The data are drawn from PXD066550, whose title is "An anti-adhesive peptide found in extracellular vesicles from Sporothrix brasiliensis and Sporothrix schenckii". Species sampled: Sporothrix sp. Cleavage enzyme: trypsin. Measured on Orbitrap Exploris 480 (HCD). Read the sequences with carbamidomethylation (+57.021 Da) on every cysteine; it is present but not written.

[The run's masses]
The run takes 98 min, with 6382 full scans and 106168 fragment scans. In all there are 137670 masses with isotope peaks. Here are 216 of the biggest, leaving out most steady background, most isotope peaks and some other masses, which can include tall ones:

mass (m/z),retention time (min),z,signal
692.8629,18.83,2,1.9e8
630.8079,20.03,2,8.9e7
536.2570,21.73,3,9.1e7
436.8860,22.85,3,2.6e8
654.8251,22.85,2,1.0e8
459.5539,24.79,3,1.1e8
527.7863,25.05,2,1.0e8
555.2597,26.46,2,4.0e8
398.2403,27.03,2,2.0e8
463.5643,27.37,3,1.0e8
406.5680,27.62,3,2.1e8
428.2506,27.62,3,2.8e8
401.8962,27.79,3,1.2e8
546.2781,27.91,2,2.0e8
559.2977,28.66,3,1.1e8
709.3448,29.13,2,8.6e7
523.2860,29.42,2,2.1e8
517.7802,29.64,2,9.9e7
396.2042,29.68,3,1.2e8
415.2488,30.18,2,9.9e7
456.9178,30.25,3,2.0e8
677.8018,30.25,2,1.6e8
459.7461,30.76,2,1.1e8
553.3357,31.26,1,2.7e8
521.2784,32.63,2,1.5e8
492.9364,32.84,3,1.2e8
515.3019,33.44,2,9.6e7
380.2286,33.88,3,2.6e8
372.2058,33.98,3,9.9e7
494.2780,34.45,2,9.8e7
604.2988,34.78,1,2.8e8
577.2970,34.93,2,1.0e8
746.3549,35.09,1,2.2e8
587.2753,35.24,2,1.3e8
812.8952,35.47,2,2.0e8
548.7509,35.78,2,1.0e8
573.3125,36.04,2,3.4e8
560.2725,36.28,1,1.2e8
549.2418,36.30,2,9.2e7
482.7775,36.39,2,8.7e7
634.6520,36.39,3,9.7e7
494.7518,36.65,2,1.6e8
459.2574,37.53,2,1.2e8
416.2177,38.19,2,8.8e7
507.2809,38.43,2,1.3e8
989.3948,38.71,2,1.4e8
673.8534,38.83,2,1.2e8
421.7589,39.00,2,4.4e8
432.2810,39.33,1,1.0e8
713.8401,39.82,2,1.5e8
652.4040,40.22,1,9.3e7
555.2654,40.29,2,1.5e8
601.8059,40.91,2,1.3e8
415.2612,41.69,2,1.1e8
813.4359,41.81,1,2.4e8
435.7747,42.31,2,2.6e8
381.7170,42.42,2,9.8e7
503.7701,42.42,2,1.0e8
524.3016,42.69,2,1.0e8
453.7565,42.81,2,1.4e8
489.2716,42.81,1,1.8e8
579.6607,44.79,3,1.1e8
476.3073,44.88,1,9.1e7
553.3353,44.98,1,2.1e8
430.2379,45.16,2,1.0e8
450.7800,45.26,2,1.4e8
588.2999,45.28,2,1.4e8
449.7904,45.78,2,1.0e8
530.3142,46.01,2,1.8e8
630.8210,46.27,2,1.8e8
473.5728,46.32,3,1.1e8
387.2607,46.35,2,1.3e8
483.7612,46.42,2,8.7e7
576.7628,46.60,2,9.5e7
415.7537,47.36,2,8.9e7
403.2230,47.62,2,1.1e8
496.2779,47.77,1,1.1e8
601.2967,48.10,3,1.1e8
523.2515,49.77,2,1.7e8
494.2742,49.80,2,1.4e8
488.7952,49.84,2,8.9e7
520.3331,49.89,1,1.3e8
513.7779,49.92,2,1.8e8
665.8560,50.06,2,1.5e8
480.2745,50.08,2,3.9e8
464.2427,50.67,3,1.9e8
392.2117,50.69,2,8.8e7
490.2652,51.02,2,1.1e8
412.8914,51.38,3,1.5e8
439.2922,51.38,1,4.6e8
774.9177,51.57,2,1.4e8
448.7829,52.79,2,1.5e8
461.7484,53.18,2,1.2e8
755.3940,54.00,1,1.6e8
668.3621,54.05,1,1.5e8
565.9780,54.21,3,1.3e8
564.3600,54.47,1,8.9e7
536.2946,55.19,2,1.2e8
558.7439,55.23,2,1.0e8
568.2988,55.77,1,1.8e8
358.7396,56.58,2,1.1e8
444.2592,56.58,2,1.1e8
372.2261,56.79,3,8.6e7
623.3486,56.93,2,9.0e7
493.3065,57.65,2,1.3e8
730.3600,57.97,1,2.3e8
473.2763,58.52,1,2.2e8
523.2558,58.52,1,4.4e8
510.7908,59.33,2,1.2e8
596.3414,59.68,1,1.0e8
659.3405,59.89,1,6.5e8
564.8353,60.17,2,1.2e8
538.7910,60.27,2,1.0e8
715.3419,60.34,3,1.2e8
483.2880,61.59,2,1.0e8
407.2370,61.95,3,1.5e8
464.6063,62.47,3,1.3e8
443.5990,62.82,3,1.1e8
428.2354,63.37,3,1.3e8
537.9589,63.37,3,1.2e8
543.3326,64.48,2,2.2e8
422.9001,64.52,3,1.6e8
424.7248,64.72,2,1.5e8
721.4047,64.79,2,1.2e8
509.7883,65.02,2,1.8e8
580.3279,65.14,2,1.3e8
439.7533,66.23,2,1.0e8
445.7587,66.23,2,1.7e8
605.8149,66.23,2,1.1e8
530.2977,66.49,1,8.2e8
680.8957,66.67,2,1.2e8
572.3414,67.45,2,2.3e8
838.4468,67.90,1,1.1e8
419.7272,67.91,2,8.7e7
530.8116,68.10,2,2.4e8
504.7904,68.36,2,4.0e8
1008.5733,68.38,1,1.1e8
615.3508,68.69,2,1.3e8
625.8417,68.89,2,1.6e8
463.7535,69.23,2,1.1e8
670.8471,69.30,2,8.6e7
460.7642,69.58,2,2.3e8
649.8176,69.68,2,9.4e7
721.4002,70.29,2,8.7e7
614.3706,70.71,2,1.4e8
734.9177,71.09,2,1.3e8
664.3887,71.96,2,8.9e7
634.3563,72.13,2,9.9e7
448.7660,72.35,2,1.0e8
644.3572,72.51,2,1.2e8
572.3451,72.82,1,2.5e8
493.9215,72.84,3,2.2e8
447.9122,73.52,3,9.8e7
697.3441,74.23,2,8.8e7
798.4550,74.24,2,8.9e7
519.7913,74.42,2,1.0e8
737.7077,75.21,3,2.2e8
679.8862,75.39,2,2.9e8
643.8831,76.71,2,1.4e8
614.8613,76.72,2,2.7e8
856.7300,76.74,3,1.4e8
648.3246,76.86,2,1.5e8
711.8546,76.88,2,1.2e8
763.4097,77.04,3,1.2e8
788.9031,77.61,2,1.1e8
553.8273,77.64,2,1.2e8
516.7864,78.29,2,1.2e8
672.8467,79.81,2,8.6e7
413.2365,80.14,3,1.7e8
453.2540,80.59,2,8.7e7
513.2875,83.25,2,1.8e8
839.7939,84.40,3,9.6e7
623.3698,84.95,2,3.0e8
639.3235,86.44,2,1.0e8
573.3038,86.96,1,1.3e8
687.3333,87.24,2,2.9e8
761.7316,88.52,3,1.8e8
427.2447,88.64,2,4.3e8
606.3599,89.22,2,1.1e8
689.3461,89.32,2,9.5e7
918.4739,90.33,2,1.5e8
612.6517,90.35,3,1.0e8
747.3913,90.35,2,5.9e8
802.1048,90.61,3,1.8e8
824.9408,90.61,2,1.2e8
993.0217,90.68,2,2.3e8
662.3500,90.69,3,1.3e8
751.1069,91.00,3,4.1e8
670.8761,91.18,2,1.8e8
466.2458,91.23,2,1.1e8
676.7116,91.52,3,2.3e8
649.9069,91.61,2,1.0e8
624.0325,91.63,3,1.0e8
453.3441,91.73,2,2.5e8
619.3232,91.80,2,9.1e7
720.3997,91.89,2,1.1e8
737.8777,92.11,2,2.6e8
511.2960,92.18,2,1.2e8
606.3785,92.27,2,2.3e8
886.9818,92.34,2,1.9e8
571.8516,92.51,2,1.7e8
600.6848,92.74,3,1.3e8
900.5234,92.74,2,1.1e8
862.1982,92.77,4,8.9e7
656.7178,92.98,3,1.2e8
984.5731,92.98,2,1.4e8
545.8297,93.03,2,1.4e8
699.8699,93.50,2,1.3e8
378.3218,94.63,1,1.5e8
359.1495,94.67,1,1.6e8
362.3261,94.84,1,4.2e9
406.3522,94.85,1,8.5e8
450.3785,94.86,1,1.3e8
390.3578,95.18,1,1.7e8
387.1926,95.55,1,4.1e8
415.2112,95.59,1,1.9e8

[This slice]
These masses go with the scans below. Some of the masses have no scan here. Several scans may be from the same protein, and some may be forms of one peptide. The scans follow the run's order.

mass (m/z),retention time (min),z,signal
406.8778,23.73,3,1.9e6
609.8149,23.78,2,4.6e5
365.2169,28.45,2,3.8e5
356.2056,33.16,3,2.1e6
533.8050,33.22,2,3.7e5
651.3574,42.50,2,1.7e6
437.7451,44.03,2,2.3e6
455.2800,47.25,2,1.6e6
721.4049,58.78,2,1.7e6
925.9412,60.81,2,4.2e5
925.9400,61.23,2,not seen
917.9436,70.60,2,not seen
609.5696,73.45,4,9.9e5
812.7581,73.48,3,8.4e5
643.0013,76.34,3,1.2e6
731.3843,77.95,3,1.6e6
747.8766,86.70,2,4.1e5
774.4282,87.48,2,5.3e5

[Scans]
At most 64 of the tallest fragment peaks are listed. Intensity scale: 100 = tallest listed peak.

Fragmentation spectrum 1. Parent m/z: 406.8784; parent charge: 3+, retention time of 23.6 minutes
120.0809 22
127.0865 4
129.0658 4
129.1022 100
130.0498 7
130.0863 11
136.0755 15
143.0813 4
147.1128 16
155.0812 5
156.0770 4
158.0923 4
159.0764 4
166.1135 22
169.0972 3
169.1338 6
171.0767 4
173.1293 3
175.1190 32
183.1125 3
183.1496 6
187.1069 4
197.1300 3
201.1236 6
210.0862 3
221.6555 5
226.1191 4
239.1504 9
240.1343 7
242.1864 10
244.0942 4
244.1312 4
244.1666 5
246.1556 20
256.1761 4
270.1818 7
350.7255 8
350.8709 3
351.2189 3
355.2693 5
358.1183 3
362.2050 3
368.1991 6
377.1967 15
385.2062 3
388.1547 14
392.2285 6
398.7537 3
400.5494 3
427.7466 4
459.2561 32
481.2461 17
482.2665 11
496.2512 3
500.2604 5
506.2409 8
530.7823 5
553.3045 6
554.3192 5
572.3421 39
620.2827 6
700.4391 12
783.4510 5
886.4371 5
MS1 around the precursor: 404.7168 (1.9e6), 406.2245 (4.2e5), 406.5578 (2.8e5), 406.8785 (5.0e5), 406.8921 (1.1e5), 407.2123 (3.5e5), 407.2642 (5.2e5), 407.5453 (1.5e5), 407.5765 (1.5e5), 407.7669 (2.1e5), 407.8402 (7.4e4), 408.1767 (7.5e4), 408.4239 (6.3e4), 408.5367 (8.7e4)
Match: IKEVENEMAR (99%)
What each peak is:
  158.0923 y1-NH3
  175.1190 y1
  242.1864 b2
  246.1556 y2
  377.1967 y3
  506.2409 y4
  620.2827 y5

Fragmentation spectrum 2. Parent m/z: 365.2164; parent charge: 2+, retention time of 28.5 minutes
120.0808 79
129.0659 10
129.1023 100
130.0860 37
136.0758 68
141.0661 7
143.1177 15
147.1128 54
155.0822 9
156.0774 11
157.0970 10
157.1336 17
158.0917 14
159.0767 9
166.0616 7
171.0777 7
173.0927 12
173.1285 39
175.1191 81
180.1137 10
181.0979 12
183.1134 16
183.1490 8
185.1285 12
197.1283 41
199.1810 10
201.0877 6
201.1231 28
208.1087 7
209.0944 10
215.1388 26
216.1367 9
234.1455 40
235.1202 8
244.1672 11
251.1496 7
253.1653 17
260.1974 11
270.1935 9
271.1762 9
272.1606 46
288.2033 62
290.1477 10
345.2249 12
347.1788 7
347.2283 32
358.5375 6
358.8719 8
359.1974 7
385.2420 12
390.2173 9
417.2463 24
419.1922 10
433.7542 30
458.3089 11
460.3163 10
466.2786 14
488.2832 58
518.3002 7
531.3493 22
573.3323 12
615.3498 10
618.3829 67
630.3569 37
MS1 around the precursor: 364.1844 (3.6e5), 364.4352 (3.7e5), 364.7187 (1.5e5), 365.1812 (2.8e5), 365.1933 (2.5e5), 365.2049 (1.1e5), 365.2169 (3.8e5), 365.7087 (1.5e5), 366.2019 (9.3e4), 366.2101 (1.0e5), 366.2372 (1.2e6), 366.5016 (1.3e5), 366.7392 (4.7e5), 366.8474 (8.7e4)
Match: VGDIIGR (70%); else VGGILDR (25%)
Another sequence also explains some of the peaks.
What each peak is, taking the likeliest candidate:
  129.1023 a2
  157.0970 b2
  158.0917 y1-NH3
  175.1191 y1
  345.2249 y3
  458.3089 y4
  573.3323 y5
  630.3569 y6

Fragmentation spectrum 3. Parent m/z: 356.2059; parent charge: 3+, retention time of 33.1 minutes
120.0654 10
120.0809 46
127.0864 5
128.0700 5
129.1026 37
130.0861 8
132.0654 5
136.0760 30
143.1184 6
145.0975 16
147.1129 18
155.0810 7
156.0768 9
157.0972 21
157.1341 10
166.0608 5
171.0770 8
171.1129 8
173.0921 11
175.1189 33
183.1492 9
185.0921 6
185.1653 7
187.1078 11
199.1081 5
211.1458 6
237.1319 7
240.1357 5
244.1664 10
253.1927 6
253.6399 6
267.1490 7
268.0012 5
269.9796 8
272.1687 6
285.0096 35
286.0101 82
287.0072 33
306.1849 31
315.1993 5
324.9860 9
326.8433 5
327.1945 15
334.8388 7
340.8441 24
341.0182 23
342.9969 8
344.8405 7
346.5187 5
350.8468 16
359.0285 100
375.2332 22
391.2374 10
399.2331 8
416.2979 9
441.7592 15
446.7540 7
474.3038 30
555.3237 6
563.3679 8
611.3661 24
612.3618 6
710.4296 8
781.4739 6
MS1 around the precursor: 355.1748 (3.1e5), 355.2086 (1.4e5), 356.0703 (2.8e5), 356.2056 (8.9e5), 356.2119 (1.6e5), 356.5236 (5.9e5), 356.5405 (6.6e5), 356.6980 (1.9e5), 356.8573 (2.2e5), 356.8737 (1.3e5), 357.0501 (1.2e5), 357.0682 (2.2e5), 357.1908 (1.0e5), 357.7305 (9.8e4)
Match: SPTAVHVSLR (99%)
What each peak is:
  157.0972 a2
  175.1189 y1
  185.0921 b2
  306.1849 y5++
  327.1945 y9+++
  375.2332 y3
  391.2374 y7++
  441.7592 y8++
  446.7540 b9++
  474.3038 y4
  611.3661 y5
  710.4296 y6
  781.4739 y7

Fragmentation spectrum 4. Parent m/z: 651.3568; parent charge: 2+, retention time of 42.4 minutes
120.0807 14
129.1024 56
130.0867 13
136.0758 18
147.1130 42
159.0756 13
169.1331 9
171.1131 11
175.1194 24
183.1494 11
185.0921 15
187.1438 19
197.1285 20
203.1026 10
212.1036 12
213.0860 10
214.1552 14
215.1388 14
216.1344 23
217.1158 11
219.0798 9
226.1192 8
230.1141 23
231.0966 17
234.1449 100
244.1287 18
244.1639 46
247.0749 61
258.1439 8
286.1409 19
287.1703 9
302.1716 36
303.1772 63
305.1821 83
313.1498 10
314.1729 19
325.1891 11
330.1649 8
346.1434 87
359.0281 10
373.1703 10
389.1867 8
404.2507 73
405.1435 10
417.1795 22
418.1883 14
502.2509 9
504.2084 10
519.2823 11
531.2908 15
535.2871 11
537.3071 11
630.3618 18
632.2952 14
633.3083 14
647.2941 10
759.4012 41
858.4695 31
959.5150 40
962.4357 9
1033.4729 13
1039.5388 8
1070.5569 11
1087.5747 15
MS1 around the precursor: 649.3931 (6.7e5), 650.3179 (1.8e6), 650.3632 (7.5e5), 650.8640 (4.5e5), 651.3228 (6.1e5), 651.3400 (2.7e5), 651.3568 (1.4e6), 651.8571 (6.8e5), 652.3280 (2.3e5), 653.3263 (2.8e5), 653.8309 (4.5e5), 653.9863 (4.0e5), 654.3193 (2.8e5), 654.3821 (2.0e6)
Match: ITQTVEVIDQR (99%)
What each peak is:
  175.1194 y1
  187.1438 a2
  197.1285 b2-H2O
  215.1388 b2
  303.1772 y2
  325.1891 b3-H2O
  330.1649 int. TVE
  531.2908 y4
  535.2871 y9-H2O++
  630.3618 y5
  759.4012 y6
  858.4695 y7
  959.5150 y8
  1070.5569 y9-NH3
  1087.5747 y9

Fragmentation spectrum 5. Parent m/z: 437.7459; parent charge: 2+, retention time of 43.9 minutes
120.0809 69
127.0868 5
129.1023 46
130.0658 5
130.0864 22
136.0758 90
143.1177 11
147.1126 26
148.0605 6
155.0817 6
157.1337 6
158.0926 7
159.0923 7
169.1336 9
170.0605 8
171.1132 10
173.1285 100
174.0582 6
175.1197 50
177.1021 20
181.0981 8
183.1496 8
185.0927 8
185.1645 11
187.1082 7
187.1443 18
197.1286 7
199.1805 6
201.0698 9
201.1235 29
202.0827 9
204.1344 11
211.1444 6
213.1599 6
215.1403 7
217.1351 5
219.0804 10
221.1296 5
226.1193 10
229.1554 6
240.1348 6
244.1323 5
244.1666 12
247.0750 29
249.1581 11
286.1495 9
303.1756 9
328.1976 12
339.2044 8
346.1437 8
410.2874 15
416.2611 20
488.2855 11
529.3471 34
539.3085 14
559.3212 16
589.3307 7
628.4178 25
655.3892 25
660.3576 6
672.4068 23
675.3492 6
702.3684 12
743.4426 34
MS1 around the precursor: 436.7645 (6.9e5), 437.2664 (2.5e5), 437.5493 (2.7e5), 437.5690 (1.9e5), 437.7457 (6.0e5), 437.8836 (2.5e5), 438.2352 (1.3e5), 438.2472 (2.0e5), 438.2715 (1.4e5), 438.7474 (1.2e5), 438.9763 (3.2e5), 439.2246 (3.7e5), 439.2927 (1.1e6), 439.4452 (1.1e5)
Match: MDVLIQR (99%)
What each peak is:
  158.0926 y1-NH3
  175.1197 y1
  219.0804 a2
  247.0750 b2
  286.1495 y2-NH3
  303.1756 y2
  346.1437 b3
  416.2611 y3
  529.3471 y4
  628.4178 y5
  743.4426 y6

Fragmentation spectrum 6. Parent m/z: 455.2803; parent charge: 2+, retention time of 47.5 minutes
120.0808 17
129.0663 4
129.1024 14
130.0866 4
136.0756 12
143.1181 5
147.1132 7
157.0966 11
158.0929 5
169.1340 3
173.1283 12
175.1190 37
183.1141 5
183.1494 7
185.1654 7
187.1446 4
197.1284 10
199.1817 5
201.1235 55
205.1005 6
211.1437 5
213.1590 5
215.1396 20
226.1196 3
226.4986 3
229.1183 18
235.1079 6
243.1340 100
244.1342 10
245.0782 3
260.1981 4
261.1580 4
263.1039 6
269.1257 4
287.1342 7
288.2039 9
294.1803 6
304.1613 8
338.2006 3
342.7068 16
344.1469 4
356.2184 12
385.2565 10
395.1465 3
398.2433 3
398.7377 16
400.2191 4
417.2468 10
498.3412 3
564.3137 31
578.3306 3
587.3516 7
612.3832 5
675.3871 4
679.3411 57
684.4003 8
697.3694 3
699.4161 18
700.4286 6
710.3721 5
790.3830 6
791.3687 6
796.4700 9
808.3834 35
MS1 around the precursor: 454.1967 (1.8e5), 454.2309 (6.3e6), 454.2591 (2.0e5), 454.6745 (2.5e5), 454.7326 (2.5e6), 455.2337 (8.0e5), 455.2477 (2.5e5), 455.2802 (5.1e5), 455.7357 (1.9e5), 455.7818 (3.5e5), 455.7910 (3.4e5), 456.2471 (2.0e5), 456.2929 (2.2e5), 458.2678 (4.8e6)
Match: LPSNIPLR (99%)
What each peak is:
  158.0929 y1-NH3
  175.1190 y1
  183.1494 a2
  211.1437 b2
  288.2039 y2
  385.2565 y3
  398.7377 y7++
  498.3412 y4
  612.3832 y5
  699.4161 y6
  796.4700 y7

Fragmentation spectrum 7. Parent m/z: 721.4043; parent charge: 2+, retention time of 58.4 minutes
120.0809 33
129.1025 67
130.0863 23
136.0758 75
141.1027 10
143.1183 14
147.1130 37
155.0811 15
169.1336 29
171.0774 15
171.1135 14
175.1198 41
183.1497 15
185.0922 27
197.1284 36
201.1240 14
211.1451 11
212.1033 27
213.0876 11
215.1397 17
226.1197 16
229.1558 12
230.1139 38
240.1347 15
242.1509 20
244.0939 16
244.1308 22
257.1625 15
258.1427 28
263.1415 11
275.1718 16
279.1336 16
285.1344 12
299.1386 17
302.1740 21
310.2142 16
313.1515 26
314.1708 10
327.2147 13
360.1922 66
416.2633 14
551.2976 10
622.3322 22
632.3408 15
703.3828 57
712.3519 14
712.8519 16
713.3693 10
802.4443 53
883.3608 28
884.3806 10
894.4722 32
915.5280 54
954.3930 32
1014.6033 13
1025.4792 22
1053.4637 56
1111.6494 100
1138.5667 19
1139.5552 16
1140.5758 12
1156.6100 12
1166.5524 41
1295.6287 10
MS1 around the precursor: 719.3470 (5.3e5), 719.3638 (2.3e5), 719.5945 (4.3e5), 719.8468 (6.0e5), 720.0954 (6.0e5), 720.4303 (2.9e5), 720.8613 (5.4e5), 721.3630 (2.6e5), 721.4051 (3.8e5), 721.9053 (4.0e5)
Match: AGTTPVLVATDVAAR (99%)
What each peak is:
  175.1198 y1
  212.1033 b3-H2O
  230.1139 b3
  242.1509 int. VAA
  310.2142 int. PVL
  313.1515 b4-H2O
  416.2633 y4
  632.3408 y6
  703.3828 y7
  802.4443 y8
  915.5280 y9
  1014.6033 y10
  1111.6494 y11

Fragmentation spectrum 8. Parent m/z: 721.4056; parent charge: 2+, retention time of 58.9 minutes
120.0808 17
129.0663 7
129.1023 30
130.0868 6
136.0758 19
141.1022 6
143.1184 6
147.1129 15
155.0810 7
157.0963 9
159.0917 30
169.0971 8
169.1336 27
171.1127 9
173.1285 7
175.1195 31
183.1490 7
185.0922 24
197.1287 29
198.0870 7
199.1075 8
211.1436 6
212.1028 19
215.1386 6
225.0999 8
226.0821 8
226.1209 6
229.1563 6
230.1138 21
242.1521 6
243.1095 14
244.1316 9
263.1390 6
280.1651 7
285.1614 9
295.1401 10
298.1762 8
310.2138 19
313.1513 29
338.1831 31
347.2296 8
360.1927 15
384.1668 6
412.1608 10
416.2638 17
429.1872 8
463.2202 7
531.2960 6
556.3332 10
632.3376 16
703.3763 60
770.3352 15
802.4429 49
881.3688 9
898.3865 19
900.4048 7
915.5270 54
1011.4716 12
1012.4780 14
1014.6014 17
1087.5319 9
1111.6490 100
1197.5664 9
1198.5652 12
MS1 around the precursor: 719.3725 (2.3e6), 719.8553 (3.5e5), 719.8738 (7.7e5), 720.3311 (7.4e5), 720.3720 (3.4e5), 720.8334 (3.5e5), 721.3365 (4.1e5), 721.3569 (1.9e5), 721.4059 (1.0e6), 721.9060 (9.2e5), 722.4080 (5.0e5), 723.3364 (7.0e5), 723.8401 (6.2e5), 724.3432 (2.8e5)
Same precursor as scan 7. The peaks in common include scan 7's y1, y4, y6, y7, y8, y9, y10 and y11.
Match: AGTTPVLVATDVAAR (99%)
What each peak is:
  129.0663 b2
  143.1184 int. VA-CO
  169.1336 int. PV-CO
  171.1127 int. VA
  175.1195 y1
  197.1287 int. PV
  199.1075 int. TP
  212.1028 b3-H2O
  230.1138 b3
  242.1521 int. VAA
  280.1651 int. TPV-H2O
  298.1762 int. TPV
  310.2138 int. PVL
  313.1513 b4-H2O
  416.2638 y4
  531.2960 y5
  556.3332 y11++
  632.3376 y6
  703.3763 y7
  802.4429 y8
  915.5270 y9
  1014.6014 y10
  1111.6490 y11

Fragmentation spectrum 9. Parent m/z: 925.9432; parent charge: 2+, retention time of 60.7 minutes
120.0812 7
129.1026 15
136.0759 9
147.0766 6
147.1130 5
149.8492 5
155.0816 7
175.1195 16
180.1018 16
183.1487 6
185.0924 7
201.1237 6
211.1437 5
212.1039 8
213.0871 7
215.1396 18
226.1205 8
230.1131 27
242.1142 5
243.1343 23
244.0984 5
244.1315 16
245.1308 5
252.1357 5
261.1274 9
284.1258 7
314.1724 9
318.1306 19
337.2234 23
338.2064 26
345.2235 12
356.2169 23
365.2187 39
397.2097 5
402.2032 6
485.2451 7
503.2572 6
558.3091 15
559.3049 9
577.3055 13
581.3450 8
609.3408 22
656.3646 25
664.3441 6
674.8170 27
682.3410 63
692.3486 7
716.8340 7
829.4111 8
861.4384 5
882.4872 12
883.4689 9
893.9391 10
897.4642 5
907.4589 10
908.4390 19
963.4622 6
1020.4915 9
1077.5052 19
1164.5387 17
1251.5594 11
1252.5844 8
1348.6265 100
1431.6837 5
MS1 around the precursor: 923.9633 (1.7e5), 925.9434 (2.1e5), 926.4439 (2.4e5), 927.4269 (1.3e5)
Match: ELLM[Oxidation]PSSGGGGGGAGFDVAR (99%)
What each peak is:
  120.0812 immonium F
  175.1195 y1
  215.1396 a2
  243.1343 b2
  338.2064 b3-H2O
  345.2235 y3
  356.2169 b3
  485.2451 b4-H2O
  503.2572 b4
  664.3441 y6
  674.8170 y16++
  893.9391 precursor-CH4SO++
  963.4622 y11
  1020.4915 y12
  1077.5052 y13
  1164.5387 y14
  1251.5594 y15
  1348.6265 y16

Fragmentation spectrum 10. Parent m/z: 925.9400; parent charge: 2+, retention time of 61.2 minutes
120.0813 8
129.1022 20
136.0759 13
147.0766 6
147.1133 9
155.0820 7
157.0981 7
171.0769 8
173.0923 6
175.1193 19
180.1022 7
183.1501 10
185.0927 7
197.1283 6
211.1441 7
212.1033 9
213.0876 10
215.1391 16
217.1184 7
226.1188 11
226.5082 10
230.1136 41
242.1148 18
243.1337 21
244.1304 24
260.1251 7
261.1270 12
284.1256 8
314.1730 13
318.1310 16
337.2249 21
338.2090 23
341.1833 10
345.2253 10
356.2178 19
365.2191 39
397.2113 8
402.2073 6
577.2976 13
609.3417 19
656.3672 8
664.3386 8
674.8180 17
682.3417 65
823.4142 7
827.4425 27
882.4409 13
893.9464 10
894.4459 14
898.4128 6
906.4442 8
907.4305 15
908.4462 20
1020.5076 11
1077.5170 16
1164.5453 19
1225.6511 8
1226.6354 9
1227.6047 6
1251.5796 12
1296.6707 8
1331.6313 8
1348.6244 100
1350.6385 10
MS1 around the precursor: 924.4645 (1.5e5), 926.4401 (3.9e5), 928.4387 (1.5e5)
The same precursor as scan 9. Shared peaks include scan 9's y1, y3, y6, y13, y14, y15, y16 and y16++.
Match: ELLM[Oxidation]PSSGGGGGGAGFDVAR (99%)
What each peak is:
  120.0813 immonium F
  175.1193 y1
  215.1391 a2
  243.1337 b2
  338.2090 b3-H2O
  345.2253 y3
  356.2178 b3
  664.3386 y6
  674.8180 y16++
  893.9464 precursor-CH4SO++
  894.4459 precursor-CH4SO++ 13C
  906.4442 y10
  1077.5170 y13
  1164.5453 y14
  1251.5796 y15
  1348.6244 y16

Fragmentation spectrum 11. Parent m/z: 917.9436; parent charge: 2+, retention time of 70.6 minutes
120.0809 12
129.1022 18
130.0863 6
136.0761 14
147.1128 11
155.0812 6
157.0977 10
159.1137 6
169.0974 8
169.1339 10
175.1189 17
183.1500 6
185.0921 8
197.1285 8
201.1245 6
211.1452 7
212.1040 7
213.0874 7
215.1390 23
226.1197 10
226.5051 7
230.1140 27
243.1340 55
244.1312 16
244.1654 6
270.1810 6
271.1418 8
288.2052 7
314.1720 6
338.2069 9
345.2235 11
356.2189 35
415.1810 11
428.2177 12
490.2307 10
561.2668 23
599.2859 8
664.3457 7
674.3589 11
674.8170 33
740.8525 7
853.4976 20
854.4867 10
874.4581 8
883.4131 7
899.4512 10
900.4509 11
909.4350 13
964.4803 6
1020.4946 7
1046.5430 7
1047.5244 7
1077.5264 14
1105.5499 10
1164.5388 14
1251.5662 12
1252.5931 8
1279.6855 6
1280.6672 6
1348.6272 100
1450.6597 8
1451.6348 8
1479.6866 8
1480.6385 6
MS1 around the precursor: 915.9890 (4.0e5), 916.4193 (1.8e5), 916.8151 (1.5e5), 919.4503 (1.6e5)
Compared with scan 10, this peptide measures about 15.99 Da lighter. The peaks in common include scan 10's y1, y3, y6, y13, y14, y15, y16 and y16++.
Match: ELLMPSSGGGGGGAGFDVAR (99%)
What each peak is:
  120.0809 immonium F
  157.0977 int. PS-CO
  175.1189 y1
  185.0921 int. PS
  215.1390 a2
  243.1340 b2
  338.2069 b3-H2O
  345.2235 y3
  356.2189 b3
  664.3457 y6
  674.8170 y16++
  909.4350 precursor-NH3++
  1020.4946 y12
  1077.5264 y13
  1164.5388 y14
  1251.5662 y15
  1348.6272 y16
  1479.6866 y17

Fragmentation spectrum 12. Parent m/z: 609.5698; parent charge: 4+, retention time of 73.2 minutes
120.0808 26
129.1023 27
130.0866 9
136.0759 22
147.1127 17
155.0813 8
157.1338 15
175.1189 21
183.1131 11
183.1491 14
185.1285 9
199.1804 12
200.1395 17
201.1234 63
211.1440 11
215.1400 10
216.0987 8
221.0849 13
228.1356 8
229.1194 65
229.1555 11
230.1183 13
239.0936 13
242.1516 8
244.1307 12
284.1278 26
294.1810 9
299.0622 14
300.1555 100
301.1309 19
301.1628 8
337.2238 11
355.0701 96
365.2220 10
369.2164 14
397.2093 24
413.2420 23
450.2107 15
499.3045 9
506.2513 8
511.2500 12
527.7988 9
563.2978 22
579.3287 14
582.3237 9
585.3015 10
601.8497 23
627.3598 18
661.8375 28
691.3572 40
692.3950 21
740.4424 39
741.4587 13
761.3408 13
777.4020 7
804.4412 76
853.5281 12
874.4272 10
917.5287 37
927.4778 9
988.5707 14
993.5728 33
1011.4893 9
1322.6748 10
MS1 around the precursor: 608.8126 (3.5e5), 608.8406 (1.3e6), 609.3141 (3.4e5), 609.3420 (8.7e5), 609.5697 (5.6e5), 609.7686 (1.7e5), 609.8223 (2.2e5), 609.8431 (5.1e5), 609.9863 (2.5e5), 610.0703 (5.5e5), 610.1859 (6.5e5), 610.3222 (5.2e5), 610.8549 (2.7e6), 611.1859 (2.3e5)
Match: DKGGLNITNTVPLTHIDNDEIR (90%)
What each peak is:
  175.1189 y1
  244.1307 b2
  284.1278 b3-NH3
  506.2513 y8++
  585.3015 b6
  661.8375 y11++
  761.3408 y6
  874.4272 y7
  1011.4893 y8
  1322.6748 y11

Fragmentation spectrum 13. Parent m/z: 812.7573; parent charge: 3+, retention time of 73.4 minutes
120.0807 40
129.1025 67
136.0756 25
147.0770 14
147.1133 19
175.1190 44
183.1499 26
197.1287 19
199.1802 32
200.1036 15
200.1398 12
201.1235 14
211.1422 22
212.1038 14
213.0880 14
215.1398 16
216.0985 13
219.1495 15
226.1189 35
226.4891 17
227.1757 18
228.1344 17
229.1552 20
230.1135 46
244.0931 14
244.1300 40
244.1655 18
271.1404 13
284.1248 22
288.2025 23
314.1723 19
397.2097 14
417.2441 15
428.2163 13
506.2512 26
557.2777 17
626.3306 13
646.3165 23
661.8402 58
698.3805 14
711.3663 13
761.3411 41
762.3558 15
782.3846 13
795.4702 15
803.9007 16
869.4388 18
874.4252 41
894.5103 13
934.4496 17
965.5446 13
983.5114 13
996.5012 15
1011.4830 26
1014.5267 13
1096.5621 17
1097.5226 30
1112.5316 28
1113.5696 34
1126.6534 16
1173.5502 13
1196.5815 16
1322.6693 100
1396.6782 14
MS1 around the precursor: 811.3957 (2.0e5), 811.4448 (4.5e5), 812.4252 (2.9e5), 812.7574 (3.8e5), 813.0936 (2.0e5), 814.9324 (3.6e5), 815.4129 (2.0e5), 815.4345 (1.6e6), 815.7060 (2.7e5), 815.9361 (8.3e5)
Match: DKGGLNITNTVPLTHIDNDEIR as its M+1 isotope (99%)
What each peak is:
  175.1190 y1
  183.1499 int. PL-CO
  197.1287 int. VP
  200.1398 int. LN-CO
  201.1235 int. TV
  211.1422 int. PL
  215.1398 int. IT
  216.0985 int. TN
  226.1189 b2-H2O
  228.1344 int. LN
  244.1300 b2
  284.1248 b3-NH3
  288.2025 y2
  417.2441 y3
  506.2512 y8++
  646.3165 y5
  661.8402 y11++
  698.3805 b7
  711.3663 y12++
  761.3411 y6
  869.4388 y15++
  874.4252 y7
  996.5012 b10-H2O
  1011.4830 y8
  1014.5267 b10
  1096.5621 y20++
  1112.5316 y9
  1322.6693 y11

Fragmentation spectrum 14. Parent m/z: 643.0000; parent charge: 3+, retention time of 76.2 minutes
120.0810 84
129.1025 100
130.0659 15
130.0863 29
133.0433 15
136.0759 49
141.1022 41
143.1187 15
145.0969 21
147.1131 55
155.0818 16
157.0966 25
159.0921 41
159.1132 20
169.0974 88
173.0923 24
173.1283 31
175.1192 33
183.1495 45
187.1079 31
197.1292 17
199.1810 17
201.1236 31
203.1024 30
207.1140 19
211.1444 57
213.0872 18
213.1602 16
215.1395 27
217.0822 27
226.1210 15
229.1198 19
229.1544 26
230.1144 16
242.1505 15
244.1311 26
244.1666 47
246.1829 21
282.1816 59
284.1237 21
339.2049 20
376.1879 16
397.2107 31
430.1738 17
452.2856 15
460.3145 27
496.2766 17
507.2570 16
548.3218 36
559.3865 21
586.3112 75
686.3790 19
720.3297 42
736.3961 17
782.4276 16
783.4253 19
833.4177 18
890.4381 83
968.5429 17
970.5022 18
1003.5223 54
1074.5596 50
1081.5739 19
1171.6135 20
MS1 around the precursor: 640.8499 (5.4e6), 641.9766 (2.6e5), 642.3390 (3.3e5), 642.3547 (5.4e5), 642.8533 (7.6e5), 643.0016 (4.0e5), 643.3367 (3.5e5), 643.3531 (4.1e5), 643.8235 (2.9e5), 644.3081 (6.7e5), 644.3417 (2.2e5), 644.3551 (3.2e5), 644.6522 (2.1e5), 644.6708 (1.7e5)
Match: VGLSHELCDEDIVTIVK (90%)
What each peak is:
  129.1025 a2
  130.0863 y1-NH3
  133.0433 immonium C(cam)
  147.1131 y1
  157.0966 b2
  229.1544 y2-NH3
  246.1829 y2
  339.2049 b4-H2O
  460.3145 y4
  559.3865 y5
  736.3961 b7

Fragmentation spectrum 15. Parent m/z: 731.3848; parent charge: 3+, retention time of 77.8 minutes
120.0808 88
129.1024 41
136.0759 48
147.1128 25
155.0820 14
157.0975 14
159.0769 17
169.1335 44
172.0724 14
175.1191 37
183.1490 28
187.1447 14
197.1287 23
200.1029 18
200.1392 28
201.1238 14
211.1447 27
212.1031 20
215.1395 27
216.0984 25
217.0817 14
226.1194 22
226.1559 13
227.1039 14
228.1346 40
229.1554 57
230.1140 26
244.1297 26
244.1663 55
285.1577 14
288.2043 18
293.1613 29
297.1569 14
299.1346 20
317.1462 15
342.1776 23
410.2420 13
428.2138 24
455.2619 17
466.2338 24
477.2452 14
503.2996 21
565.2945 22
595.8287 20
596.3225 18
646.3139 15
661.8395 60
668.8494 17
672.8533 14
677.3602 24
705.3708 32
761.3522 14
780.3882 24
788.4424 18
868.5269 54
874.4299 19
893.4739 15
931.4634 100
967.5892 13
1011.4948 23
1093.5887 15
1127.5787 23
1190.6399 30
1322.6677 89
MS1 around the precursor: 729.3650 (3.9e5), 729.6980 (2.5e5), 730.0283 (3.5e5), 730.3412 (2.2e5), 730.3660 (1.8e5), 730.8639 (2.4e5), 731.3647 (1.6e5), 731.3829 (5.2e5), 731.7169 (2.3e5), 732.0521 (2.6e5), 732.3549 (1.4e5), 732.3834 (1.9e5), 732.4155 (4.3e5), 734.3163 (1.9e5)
Compared with scan 12, the neutral mass is about 243.12 Da lighter. The peaks in common include that scan's y1, y6, y7, y8, y11 and y11++. Shifted by that mass: that scan's b6 to 342.1776 (b4 here).
Match: GGLNITNTVPLTHIDNDEIR (99%)
What each peak is:
  175.1191 y1
  200.1392 a3
  228.1346 b3
  285.1577 int. GLN
  288.2043 y2
  299.1346 int. TNT-H2O
  317.1462 int. TNT
  342.1776 b4
  455.2619 b5
  646.3139 y5
  661.8395 y11++
  677.3602 int. PLTHID
  761.3522 y6
  874.4299 y7
  1011.4948 y8
  1322.6677 y11

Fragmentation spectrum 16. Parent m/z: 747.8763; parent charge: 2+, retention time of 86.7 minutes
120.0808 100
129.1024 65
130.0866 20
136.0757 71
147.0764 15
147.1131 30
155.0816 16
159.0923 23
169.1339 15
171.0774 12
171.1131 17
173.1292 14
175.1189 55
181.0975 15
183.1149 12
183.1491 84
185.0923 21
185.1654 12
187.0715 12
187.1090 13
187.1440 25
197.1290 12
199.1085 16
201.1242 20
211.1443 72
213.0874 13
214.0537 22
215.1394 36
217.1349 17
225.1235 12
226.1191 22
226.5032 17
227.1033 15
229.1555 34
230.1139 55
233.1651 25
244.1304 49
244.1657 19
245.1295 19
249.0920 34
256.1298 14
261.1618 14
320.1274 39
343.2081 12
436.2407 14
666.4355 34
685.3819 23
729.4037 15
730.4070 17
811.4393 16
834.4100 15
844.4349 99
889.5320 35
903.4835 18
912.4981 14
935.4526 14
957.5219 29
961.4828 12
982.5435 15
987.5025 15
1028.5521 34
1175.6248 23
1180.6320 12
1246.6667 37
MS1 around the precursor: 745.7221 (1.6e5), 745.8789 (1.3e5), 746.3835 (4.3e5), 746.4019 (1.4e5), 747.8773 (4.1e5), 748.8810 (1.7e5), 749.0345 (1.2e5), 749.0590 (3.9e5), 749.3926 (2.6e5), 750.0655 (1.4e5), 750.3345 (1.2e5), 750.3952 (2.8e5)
Match: TM[Oxidation]AFALPCVEALR (85%)
What each peak is:
  120.0808 immonium F
  175.1189 y1
  185.0923 b2-CH4SO
  249.0920 b2
  256.1298 b3-CH4SO
  320.1274 b3
  844.4349 y7
  957.5219 y8
  1028.5521 y9
  1175.6248 y10
  1246.6667 y11

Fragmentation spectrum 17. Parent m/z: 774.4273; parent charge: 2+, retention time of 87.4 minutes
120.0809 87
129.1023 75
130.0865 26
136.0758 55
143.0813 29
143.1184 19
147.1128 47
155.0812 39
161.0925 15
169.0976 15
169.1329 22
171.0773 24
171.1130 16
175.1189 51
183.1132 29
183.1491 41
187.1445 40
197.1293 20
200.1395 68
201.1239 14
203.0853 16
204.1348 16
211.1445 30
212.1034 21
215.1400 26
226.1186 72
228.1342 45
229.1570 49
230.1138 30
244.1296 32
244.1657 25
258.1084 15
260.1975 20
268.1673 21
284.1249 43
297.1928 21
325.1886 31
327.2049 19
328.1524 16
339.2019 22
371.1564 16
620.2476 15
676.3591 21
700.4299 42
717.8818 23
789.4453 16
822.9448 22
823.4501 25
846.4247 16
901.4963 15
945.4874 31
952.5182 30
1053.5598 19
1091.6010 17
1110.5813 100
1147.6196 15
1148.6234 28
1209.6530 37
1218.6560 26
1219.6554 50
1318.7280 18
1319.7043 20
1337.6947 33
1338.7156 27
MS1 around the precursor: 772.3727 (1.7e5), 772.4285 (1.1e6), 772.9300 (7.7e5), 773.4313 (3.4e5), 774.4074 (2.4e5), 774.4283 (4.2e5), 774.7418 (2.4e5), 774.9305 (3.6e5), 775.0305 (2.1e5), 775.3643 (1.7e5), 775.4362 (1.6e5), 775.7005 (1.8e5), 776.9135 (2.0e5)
Match: LPGAVGTYLALTSER (99%)
What each peak is:
  136.0758 immonium Y
  175.1189 y1
  183.1491 a2
  211.1445 b2
  226.1186 int. PGA
  228.1342 int. GAV
  268.1673 b3
  325.1886 int. PGAV
  339.2019 b4
  676.3591 y6
  717.8818 y14++
  789.4453 y7
  952.5182 y8
  1053.5598 y9
  1110.5813 y10
  1209.6530 y11
  1319.7043 y13-H2O
  1337.6947 y13

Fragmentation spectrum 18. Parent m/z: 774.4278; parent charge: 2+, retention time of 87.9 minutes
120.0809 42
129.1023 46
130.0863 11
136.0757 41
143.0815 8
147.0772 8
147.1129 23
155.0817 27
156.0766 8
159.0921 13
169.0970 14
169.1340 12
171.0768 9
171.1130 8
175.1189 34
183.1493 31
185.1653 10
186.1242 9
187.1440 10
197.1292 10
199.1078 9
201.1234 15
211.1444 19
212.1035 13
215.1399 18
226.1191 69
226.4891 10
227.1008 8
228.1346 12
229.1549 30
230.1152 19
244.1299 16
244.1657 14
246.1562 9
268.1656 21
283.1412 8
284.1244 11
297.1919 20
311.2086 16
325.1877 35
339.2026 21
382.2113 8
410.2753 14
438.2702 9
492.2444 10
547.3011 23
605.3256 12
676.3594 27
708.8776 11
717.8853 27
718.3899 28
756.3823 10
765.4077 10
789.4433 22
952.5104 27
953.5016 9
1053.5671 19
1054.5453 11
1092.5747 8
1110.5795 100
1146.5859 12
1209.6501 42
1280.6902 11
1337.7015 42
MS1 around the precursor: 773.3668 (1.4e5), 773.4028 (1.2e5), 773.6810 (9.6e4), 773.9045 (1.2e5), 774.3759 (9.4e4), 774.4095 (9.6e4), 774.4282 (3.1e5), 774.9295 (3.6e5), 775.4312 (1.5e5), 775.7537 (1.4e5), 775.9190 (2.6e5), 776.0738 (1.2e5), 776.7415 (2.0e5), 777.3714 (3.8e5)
The same precursor as scan 17. Recurring here: that scan's y6, y7, y8, y9, y10, y11, y13 and y14++.
Match: LPGAVGTYLALTSER (99%)
What each peak is:
  136.0757 immonium Y
  155.0817 int. PG
  171.1130 int. AV
  175.1189 y1
  183.1493 a2
  187.1440 int. LT-CO
  197.1292 int. LT-H2O
  211.1444 b2
  215.1399 int. LT
  226.1191 int. PGA
  228.1346 int. GAV
  268.1656 b3
  311.2086 a4
  325.1877 int. PGAV
  339.2026 b4
  382.2113 int. PGAVG
  410.2753 a5
  438.2702 b5
  492.2444 y4
  605.3256 y5
  676.3594 y6
  708.8776 y14-H2O++
  717.8853 y14++
  718.3899 y14++ 13C
  789.4433 y7
  952.5104 y8
  1053.5671 y9
  1092.5747 y10-H2O
  1110.5795 y10
  1209.6501 y11
  1280.6902 y12
  1337.7015 y13

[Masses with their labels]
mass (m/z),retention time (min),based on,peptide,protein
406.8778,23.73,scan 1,IKEVENEMAR,a variant or close relative of RBG1
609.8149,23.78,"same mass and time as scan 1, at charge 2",IKEVENEMAR,a variant or close relative of RBG1
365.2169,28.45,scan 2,VGDIIGR (uncertain),"HGT3, if the peptide is right"
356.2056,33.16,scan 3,SPTAVHVSLR,EHD3
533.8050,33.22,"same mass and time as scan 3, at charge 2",SPTAVHVSLR,EHD3
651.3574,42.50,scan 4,ITQTVEVIDQR,a variant or close relative of DBP3
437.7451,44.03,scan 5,MDVLIQR,HGT3
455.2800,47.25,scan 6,LPSNIPLR,HGT3
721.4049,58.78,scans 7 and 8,AGTTPVLVATDVAAR,DBP3
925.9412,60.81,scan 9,ELLM[Oxidation]PSSGGGGGGAGFDVAR,RBG1
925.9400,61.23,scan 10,ELLM[Oxidation]PSSGGGGGGAGFDVAR,RBG1
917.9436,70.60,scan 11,ELLMPSSGGGGGGAGFDVAR,RBG1
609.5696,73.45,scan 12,DKGGLNITNTVPLTHIDNDEIR,RBG1
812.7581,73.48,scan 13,DKGGLNITNTVPLTHIDNDEIR as its M+1 isotope,RBG1
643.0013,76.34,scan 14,VGLSHELCDEDIVTIVK,RBG1
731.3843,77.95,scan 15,GGLNITNTVPLTHIDNDEIR,RBG1
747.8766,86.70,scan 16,TM[Oxidation]AFALPCVEALR,DBP3
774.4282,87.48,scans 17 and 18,LPGAVGTYLALTSER,EHD3

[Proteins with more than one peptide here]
- Scans 1, 9, 10, 11, 12, 13, 14 and 15: 5 peptides of GTP-binding protein rbg1 (RBG1, A0ABP0E0X3, Sporothrix epigloea) or of its close relatives.
- Scans 3, 17 and 18: 2 peptides of 3-hydroxyisobutyryl-CoA hydrolase (EHD3, A0ABP0BV71, Sporothrix eucalyptigena). These scans cover residues 261-275 and 392-401 of its 561 residues.
- Scans 4, 7, 8 and 16: 3 peptides of RNA helicase (DBP3, A0ABP0BQY6, Sporothrix eucalyptigena) or of its close relatives.
- Scans 5 and 6: 2 peptides of Ribulose bisphosphate carboxylase large chain (HGT3, A0ABP0C4B4, Sporothrix eucalyptigena). These scans cover residues 20-27 and 463-469 of its 800 residues. Scan 2 may belong here too.